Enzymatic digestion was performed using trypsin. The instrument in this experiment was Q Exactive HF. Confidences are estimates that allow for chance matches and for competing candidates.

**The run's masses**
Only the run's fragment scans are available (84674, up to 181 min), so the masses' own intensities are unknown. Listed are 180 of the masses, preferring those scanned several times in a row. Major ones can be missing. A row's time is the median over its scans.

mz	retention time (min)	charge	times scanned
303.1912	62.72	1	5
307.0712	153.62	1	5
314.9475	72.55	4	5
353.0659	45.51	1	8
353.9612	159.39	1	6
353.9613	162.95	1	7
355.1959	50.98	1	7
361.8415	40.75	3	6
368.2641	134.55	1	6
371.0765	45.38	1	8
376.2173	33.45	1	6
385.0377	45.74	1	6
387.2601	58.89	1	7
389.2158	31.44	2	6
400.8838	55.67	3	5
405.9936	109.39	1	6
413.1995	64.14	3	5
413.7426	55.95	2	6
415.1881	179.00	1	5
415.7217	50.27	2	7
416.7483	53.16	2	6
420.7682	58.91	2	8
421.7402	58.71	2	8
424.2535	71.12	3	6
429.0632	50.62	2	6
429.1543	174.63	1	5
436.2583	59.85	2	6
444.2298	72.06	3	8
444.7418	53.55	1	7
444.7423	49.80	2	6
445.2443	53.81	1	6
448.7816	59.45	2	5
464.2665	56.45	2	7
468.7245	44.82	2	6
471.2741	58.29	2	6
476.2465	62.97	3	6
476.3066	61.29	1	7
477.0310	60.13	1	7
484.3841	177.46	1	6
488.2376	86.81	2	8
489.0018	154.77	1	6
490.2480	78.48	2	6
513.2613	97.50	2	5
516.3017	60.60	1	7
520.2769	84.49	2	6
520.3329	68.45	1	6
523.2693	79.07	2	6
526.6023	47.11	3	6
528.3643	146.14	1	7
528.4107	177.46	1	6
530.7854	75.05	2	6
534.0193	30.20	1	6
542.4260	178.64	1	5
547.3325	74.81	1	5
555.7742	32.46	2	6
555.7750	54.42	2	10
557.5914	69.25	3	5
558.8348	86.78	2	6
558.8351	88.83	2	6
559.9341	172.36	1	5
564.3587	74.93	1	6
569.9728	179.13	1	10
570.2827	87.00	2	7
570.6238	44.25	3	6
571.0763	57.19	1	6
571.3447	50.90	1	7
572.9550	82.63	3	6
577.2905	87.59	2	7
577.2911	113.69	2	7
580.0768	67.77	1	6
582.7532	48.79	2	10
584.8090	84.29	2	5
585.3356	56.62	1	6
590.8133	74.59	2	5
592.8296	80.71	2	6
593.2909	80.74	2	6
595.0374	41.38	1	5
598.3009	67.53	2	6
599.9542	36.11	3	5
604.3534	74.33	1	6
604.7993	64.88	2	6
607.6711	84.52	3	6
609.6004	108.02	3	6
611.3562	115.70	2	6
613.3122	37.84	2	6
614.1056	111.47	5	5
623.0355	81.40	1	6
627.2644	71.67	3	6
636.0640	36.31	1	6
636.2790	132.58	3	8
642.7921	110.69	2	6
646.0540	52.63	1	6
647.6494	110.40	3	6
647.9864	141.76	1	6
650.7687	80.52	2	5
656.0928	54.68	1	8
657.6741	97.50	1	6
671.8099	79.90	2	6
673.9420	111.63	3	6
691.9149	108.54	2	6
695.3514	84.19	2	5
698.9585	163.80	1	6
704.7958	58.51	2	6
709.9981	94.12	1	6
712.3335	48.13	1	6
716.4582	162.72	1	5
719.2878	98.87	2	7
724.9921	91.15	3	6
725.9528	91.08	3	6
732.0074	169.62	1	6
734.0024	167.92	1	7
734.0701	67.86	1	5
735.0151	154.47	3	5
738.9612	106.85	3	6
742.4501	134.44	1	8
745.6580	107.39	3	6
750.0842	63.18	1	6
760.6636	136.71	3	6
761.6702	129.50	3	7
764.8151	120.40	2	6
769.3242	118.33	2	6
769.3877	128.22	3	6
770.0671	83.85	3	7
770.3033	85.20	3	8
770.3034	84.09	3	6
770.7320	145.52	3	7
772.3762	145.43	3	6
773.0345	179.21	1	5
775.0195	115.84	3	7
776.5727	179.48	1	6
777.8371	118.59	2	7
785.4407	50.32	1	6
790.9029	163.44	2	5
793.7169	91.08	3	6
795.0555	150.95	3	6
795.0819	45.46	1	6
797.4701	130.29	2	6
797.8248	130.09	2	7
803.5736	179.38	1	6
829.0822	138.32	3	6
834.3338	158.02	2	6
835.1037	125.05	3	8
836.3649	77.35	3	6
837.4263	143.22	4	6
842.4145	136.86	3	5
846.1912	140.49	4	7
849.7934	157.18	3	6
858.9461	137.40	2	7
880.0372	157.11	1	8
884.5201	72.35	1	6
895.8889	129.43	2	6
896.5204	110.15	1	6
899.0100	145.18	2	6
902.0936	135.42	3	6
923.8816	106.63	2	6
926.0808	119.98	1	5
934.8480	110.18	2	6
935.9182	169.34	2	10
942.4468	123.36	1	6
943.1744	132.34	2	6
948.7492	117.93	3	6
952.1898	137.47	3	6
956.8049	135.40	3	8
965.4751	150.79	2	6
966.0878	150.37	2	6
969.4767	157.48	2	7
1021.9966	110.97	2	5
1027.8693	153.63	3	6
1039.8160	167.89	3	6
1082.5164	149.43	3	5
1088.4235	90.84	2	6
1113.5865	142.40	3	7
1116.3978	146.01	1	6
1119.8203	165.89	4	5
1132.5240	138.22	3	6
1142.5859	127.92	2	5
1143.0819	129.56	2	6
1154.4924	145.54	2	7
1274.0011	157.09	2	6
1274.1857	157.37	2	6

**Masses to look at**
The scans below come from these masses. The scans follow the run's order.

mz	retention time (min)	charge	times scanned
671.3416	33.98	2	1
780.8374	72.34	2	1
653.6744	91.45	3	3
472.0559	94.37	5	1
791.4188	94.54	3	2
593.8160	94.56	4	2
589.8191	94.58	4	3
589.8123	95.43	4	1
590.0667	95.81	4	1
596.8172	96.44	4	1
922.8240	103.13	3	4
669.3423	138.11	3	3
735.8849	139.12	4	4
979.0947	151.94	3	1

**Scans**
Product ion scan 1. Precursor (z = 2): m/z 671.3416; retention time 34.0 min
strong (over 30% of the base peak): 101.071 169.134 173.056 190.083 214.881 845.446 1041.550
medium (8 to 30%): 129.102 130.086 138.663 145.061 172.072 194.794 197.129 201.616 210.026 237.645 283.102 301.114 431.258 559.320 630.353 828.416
Sequences that fit:
- DGQPVNTAQGNLK [99%]
Fragment ions: imm(Q) at 101.071, y1-H2O at 129.102, y1-NH3 at 130.086, a2 at 145.061, internal PV-CO at 169.134, internal GN at 172.072, b2 at 173.056, internal PV at 197.129, b3-H2O at 283.102, b3 at 301.114, y4 at 431.258, y5 at 559.320, y6 at 630.353, y8-NH3 at 828.416, y8 at 845.446, y10 at 1041.550

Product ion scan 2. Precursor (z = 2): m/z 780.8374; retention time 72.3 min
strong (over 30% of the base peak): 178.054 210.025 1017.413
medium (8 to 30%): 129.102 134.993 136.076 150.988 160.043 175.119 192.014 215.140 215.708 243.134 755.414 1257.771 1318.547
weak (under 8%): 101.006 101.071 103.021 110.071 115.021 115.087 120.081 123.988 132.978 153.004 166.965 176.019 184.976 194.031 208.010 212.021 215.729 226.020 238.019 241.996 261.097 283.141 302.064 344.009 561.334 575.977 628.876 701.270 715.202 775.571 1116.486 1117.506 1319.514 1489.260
Sequences that fit:
- LESDVSTQMEYCR [90%]
Fragment ions: imm(Q) at 101.071, imm(Y) at 136.076, y1 at 175.119, a2 at 215.140, b2 at 243.134, y2-NH3 at 261.097, y5 at 701.270, y8 at 1017.413, y9 at 1116.486, y11 at 1318.547

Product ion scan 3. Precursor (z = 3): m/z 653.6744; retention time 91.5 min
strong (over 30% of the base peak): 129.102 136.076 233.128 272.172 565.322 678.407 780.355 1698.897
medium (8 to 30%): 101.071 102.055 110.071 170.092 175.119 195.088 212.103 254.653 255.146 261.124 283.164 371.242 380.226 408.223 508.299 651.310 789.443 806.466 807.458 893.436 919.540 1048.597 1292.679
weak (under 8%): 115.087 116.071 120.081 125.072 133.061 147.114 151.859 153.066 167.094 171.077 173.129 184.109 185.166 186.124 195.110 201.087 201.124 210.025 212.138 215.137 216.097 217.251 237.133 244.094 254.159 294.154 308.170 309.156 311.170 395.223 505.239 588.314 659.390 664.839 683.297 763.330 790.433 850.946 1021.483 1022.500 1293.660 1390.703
Sequences that fit:
- PYPPNVNEEIQIGHVPR [99%]
Fragment ions: imm(Q) at 101.071, imm(E) at 102.055, imm(H) at 110.071, imm(Y) at 136.076, internal GH-CO at 167.094, y1 at 175.119, internal PN-CO at 184.109, y3 2+ at 186.124, internal GH at 195.088, internal PN at 212.103, internal NE-CO at 216.097, a2 at 233.128, internal HV at 237.133, internal NE at 244.094, y4 2+ at 254.653, y2-NH3 at 255.146, b2 at 261.124, y2 at 272.172, y5 2+ at 283.164, internal GHV at 294.154, internal IGH at 308.170, internal PPN at 309.156, internal PNV at 311.170, y3 at 371.242, y7-NH3 2+ at 395.223, internal PPNV at 408.223, y4 at 508.299, y5 at 565.322, b6-NH3 at 651.310, y6 at 678.407, internal PNVNEE at 683.297, y7-NH3 at 789.443, y7 at 806.466, y8 at 919.540, y9 at 1048.597, y15 at 1698.897

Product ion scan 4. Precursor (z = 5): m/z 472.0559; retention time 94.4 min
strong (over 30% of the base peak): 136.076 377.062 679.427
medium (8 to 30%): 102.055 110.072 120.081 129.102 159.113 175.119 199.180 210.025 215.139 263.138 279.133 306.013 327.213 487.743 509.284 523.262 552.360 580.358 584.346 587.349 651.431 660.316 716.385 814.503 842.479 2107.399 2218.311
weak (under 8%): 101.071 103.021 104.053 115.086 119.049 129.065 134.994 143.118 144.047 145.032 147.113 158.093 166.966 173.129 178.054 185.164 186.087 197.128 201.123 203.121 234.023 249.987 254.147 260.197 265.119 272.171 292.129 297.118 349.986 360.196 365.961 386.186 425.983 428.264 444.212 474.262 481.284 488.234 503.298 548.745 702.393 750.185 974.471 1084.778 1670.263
Sequences that fit:
- GLRPGVVYEGQLISVQHYGQR [99%]
Fragment ions: imm(Q) at 101.071, imm(E) at 102.055, imm(H) at 110.072, imm(Y) at 136.076, a2 at 143.118, y1-NH3 at 158.093, y1 at 175.119, internal PGV at 254.147, b3 at 327.213, y3 at 360.196, y6-NH3 2+ at 386.186, b5 at 481.284, y8 2+ at 487.743, y4 at 523.262, a6 at 552.360, b6 at 580.358, a7 at 651.431, y5 at 660.316, b7 at 679.427, b8 at 842.479, y8 at 974.471

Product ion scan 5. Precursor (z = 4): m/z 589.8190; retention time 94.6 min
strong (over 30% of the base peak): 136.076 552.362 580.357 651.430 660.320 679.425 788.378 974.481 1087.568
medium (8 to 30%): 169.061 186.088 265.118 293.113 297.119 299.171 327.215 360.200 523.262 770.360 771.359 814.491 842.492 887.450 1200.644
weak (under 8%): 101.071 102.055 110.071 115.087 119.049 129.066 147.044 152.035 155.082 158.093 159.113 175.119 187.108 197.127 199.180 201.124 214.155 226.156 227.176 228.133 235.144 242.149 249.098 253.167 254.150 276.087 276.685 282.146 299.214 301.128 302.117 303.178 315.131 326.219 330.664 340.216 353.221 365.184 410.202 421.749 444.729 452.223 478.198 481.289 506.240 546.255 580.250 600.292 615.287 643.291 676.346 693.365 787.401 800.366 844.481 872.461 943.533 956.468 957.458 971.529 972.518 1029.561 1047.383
Same neutral mass as scan 4, in a different charge state and at about the same time. Shared peaks include scan 4's b6, b7, b8, y1, y3, y4, y5 and y8.
Sequences that fit:
- GLRPGVVYEGQLISVQHYGQR [99%]
Fragment ions: imm(Q) at 101.071, imm(E) at 102.055, imm(H) at 110.071, imm(Y) at 136.076, internal PG at 155.082, y1-NH3 at 158.093, internal SV-CO at 159.113, y1 at 175.119, internal GQ at 186.088, internal SV at 187.108, internal LI-CO at 199.180, internal IS at 201.124, internal QL-CO at 214.155, internal LI at 227.176, internal VQ at 228.133, internal QL at 242.149, internal PGV at 254.150, internal YE-CO at 265.118, internal YE at 293.113, internal EGQ-H2O at 297.119, internal GQL at 299.171, internal HY at 301.128, y2 at 303.178, internal EGQ at 315.131, b3 at 327.215, y5 2+ at 330.664, b7 2+ at 340.216, internal PGVV at 353.221, y3 at 360.200, b8 2+ at 421.749, internal SVQH at 452.223, b5 at 481.289, y4-NH3 at 506.240, y4 at 523.262, a6 at 552.362, b6 at 580.357, y5-NH3 at 643.291, a7 at 651.430, y5 at 660.320, b7 at 679.425, y12 2+ at 693.365, y6-NH3 at 771.359, y6 at 788.378, a8 at 814.491, b8 at 842.492, y7 at 887.450, a9 at 943.533, y8-H2O at 956.468, y8-NH3 at 957.458, b9 at 971.529, y8 at 974.481, y9 at 1087.568, y10 at 1200.644

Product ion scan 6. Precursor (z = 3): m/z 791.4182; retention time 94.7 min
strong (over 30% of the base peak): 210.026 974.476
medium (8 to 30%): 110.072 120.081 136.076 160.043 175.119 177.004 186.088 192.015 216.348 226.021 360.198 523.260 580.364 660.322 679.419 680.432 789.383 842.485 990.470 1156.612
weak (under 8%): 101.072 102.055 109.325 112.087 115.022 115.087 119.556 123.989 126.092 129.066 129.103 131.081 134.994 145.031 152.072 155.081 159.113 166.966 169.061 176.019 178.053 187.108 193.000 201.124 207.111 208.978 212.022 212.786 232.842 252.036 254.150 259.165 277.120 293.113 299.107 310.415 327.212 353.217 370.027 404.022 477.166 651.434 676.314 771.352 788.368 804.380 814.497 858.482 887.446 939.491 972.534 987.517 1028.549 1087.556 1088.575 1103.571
Sequences that fit: not identified

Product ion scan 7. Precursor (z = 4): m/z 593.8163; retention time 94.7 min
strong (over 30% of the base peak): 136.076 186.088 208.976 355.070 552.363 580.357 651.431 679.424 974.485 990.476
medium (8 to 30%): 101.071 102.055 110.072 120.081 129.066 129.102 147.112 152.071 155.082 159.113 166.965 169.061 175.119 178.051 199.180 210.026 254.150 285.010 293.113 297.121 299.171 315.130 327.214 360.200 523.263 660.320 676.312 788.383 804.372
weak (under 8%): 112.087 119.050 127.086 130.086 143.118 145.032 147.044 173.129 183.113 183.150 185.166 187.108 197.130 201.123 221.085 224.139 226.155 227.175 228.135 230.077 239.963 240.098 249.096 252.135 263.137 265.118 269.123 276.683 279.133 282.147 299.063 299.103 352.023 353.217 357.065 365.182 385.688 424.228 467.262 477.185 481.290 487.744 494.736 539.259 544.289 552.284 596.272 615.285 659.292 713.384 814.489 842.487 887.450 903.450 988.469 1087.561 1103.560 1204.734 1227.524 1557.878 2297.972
Sequences that fit:
- GLRPGVVYEGQLISVQH[+15.9949]YGQR [45%]
Fragment ions: imm(Q) at 101.071, imm(E) at 102.055, imm(H) at 110.072, imm(R-NH3) at 112.087, imm(Y) at 136.076, a2 at 143.118, y1 at 175.119, internal PGV at 254.150, internal EGQ-H2O at 297.121, internal GQL at 299.171, internal EGQ at 315.130, b3 at 327.214, internal PGVV at 353.217, y3 at 360.200, b5 at 481.290, y4 at 523.263, y9 2+ at 552.284, a6 at 552.363, b6 at 580.357, a7 at 651.431, y5-NH3 at 659.292, y5 at 676.312, b7 at 679.424, y6 at 804.372, a8 at 814.489, b8 at 842.487, y7 at 903.450, y8 at 990.476, y9 at 1103.560

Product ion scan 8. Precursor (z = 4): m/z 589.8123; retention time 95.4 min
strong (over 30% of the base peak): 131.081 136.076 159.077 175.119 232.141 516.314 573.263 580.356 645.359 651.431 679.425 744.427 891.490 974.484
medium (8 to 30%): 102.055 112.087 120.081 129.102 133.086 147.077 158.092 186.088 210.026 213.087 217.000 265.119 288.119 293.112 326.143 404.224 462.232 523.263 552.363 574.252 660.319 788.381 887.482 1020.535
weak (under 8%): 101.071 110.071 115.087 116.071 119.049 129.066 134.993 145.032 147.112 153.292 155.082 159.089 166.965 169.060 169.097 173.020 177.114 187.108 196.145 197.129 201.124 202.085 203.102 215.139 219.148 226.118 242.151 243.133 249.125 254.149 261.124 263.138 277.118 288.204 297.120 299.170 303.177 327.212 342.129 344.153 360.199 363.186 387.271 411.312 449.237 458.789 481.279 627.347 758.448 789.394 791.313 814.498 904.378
The same neutral mass as scan 4, in a different charge state. The peaks in common include scan 4's b3, b6, b7, y1, y3, y4, y5 and y8.
Sequences that fit:
- GLRPGVVYEGQLISVQHYGQR [90%]
Fragment ions: imm(Q) at 101.071, imm(E) at 102.055, imm(H) at 110.071, imm(R-NH3) at 112.087, imm(Y) at 136.076, y1-NH3 at 158.092, y1 at 175.119, b5-H2O 2+ at 232.141, internal PGV at 254.149, internal GQL at 299.170, y2 at 303.177, b3 at 327.212, y3 at 360.199, y4 at 523.263, a6 at 552.363, b6 at 580.356, a7 at 651.431, y5 at 660.319, b7 at 679.425, y6 at 788.381, y8 at 974.484

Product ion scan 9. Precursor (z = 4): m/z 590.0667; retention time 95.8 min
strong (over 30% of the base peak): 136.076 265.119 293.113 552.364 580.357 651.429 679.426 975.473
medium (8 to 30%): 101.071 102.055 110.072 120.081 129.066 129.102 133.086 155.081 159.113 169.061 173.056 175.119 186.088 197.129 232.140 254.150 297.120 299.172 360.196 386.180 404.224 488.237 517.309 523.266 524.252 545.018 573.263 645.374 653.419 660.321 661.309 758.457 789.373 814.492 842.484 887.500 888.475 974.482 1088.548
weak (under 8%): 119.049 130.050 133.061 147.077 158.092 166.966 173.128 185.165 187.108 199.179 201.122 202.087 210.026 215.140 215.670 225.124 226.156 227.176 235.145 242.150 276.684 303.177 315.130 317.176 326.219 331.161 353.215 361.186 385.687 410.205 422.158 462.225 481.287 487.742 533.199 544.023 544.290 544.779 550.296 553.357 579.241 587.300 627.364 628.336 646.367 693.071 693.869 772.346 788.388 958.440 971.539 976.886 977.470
Relative to scan 5, this peptide measures about 0.99 Da heavier. Shared peaks include scan 5's b5, b6, b7, b8, b9 and y1. Moved by the same mass, divided by the ion's charge: scan 5's y3 to 361.186, y4 to 524.252, y5 to 661.309, y5 2+ to 331.161, y6 to 789.373.
Sequences that fit:
- GLRPGVVYEGQLISVQHYGQ[+0.9840]R [65%]
- GLRPGVVYEGQLISVQ[+0.9840]HYGQR [20%]
Fragment ions for the leading candidate: imm(Q) at 101.071, imm(E) at 102.055, imm(H) at 110.072, imm(Y) at 136.076, y1-NH3 at 158.092, y1 at 175.119, b5-H2O 2+ at 232.140, internal PGV at 254.150, internal EGQ-H2O at 297.120, internal GQL at 299.172, internal EGQ at 315.130, y5 2+ at 331.161, y3 at 361.186, b5 at 481.287, y8 2+ at 488.237, y4 at 524.252, y9 2+ at 544.779, a6 at 552.364, b6 at 580.357, a7 at 651.429, y5 at 661.309, b7 at 679.426, y12 2+ at 693.869, y6-NH3 at 772.346, y6 at 789.373, a8 at 814.492, b8 at 842.484, y8-NH3 at 958.440, b9 at 971.539, y8 at 975.473, y9 at 1088.548

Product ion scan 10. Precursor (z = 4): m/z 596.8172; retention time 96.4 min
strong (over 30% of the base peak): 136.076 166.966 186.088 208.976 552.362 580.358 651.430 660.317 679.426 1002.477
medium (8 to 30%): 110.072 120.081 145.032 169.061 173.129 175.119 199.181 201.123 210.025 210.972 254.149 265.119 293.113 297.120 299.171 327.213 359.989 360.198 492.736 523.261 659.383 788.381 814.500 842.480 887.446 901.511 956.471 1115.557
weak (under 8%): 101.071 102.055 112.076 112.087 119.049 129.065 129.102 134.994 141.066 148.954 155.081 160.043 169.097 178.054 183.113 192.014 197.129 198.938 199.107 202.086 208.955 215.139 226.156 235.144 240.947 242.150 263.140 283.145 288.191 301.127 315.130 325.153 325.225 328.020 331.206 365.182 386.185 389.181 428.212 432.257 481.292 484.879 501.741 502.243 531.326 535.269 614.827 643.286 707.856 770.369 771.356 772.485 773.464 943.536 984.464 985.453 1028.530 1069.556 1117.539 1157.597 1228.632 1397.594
Compared with scan 5, this peptide measures about 27.99 Da heavier. Shared peaks include scan 5's b7, b8, y1, y3, y4, y5, y6 and y7. Moved by the same mass: that scan's y8 to 1002.477, y9 to 1115.557, y10 to 1228.632.
Sequences that fit:
- GLRPGVVYEGQLIS[+27.9949]VQHYGQR [90%]
Fragment ions: imm(Q) at 101.071, imm(E) at 102.055, imm(H) at 110.072, imm(R-NH3) at 112.087, imm(Y) at 136.076, internal PG at 155.081, y1 at 175.119, internal GQ at 186.088, internal VY-CO at 235.144, internal QL at 242.150, internal PGV at 254.149, internal VY at 263.140, internal YE-CO at 265.119, internal YE at 293.113, internal EGQ-H2O at 297.120, internal GQL at 299.171, internal HY at 301.127, internal EGQ at 315.130, b3 at 327.213, b7-H2O 2+ at 331.206, y3 at 360.198, y6-NH3 2+ at 386.185, internal EGQL at 428.212, b5 at 481.292, y8-H2O 2+ at 492.736, y8 2+ at 501.741, y4 at 523.261, a6 at 552.362, b6 at 580.358, y10 2+ at 614.827, y5-NH3 at 643.286, a7 at 651.430, y5 at 660.317, b7 at 679.426, y6-NH3 at 771.356, y6 at 788.381, b8 at 842.480, y7 at 887.446, y8-H2O at 984.464, y8-NH3 at 985.453, y8 at 1002.477, y9 at 1115.557, y10 at 1228.632

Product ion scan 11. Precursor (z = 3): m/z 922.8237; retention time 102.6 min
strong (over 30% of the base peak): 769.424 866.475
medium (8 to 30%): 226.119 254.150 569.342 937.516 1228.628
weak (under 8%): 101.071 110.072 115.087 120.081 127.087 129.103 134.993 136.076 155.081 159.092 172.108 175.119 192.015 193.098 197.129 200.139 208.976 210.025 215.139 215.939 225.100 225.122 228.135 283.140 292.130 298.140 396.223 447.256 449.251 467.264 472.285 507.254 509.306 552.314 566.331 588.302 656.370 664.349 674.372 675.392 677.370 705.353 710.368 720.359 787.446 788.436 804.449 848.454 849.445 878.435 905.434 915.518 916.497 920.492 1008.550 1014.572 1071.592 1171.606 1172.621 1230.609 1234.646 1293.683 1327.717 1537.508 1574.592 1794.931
Sequences that fit:
- ELGPQPLTHPLQQVGYAAPP[+15.9949]SPPLSR [40%]
Fragment ions: imm(Q) at 101.071, imm(H) at 110.072, internal GP-CO at 127.087, imm(Y) at 136.076, internal GP at 155.081, y1 at 175.119, a2 at 215.139, b2-H2O at 225.122, internal PQ at 226.119, y4-NH3 2+ at 228.135, internal GPQ at 283.140, internal GYA at 292.130, internal PP[+15.9949]S at 298.140, internal LGPQ at 396.223, internal PLTH at 449.251, internal PLQQ at 467.264, y4 at 472.285, b5-H2O at 507.254, y5-NH3 at 552.314, internal PLQQV at 566.331, y5 at 569.342, y6 at 656.370, y13 2+ at 664.349, y7 at 769.424, y8-H2O at 848.454, y8-NH3 at 849.445, y8 at 866.475, y9-NH3 at 920.492, y9 at 937.516, y10 at 1008.550, y11 at 1171.606, y12 at 1228.628, b12-H2O at 1293.683, y13 at 1327.717

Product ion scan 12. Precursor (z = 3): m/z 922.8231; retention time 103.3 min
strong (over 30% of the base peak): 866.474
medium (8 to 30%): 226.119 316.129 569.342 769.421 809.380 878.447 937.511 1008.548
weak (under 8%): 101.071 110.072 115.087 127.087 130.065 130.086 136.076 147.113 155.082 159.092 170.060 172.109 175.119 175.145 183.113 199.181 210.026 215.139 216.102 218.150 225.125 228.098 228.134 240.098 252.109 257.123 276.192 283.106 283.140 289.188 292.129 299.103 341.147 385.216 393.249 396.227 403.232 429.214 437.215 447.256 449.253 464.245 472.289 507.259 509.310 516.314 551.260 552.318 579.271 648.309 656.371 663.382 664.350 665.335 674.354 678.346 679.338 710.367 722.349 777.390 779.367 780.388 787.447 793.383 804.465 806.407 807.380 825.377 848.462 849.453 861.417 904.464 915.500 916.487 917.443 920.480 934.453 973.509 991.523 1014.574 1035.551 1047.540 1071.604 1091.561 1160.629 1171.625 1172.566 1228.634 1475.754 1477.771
Sequences that fit:
- ELGPQPLTHPLQQVGYAAPP[+15.9949]SPPLSR [40%]
Fragment ions: imm(Q) at 101.071, imm(H) at 110.072, internal GP-CO at 127.087, imm(Y) at 136.076, internal GP at 155.082, y1 at 175.119, a2 at 215.139, b2-H2O at 225.125, internal PQ at 226.119, y4-NH3 2+ at 228.134, internal QQ at 257.123, internal GPQ at 283.140, internal GYA at 292.129, y7 2+ at 385.216, internal LGPQ at 396.227, internal PLTH at 449.253, y4 at 472.289, b5-H2O at 507.259, y5-NH3 at 552.318, y5 at 569.342, y6 at 656.371, y13 2+ at 664.350, y7 at 769.421, y8-H2O at 848.462, y8-NH3 at 849.453, y8 at 866.474, y9-NH3 at 920.480, y9 at 937.511, b9 at 973.509, y10-NH3 at 991.523, y10 at 1008.548, b20-NH3 2+ at 1047.540, y12 at 1228.634

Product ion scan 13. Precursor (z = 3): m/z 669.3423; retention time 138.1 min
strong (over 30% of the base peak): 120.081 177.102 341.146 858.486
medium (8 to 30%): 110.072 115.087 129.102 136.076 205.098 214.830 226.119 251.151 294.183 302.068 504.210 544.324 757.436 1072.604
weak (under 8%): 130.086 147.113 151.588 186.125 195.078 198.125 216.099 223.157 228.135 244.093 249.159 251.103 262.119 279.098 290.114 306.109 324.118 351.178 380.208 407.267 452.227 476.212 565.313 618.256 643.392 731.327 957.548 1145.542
Sequences that fit:
- GFNPQDYLNVTNVHLFK [99%]
Fragment ions: imm(H) at 110.072, imm(F) at 120.081, y1-H2O at 129.102, y1-NH3 at 130.086, imm(Y) at 136.076, y1 at 147.113, a2 at 177.102, internal PQ-CO at 198.125, b2 at 205.098, internal TN at 216.099, internal HL-CO at 223.157, internal PQ at 226.119, internal LN at 228.135, internal QD at 244.093, internal DY-CO at 251.103, internal HL at 251.151, internal FN at 262.119, internal DY at 279.098, y2 at 294.183, internal PQD at 341.146, internal NVH at 351.178, y3 at 407.267, internal TNVH at 452.227, internal PQDY at 504.210, y4 at 544.324, y5 at 643.392, y6 at 757.436, y7 at 858.486, y8 at 957.548

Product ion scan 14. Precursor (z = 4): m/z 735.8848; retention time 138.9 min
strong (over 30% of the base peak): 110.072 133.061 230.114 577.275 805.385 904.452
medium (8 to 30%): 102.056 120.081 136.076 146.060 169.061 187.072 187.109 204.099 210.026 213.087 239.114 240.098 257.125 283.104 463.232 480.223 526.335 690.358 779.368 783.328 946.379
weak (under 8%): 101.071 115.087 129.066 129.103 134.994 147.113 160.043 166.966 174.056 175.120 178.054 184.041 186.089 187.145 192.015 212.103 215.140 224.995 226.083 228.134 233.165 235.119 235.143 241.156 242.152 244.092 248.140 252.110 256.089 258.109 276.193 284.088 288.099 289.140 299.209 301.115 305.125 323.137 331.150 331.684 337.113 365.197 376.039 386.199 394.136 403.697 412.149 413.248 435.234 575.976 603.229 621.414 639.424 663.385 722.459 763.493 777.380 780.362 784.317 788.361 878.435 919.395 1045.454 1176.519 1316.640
Sequences that fit: unknown

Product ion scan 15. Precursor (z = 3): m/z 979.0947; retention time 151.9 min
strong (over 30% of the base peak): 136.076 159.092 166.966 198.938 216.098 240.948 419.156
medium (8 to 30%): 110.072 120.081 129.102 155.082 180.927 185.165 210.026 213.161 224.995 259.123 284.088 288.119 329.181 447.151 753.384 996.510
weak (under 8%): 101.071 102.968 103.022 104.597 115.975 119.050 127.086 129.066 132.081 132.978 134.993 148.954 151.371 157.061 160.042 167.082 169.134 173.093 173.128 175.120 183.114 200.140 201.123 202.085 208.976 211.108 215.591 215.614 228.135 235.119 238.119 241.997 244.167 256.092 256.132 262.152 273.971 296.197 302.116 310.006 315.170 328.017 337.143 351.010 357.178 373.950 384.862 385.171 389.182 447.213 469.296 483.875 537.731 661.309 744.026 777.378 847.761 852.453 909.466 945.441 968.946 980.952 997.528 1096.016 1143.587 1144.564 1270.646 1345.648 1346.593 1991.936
Sequences that fit:
- SYCGAPTSQRNDYFSDFSGVYSQISR [65%]
Fragment ions: imm(Q) at 101.071, imm(F) at 120.081, imm(Y) at 136.076, y1 at 175.120, y2 at 262.152, y6 at 753.384, y7 at 852.453, y8 at 909.466, y9 at 996.510, y10 at 1143.587, y12 at 1345.648

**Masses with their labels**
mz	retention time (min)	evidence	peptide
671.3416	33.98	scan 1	DGQPVNTAQGNLK
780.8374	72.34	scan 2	LESDVSTQMEYCR
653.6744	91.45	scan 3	PYPPNVNEEIQIGHVPR
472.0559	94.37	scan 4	GLRPGVVYEGQLISVQHYGQR
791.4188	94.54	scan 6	unassigned
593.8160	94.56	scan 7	GLRPGVVYEGQLISVQH[+15.9949]YGQR (only a guess)
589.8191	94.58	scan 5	GLRPGVVYEGQLISVQHYGQR
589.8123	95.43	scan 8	GLRPGVVYEGQLISVQHYGQR
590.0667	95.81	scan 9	GLRPGVVYEGQLISVQHYGQ[+0.9840]R (site uncertain)
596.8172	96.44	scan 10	GLRPGVVYEGQLIS[+27.9949]VQHYGQR
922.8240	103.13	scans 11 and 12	ELGPQPLTHPLQQVGYAAPP[+15.9949]SPPLSR (only a guess)
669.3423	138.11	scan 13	GFNPQDYLNVTNVHLFK
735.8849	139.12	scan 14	unassigned
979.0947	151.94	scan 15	SYCGAPTSQRNDYFSDFSGVYSQISR (uncertain)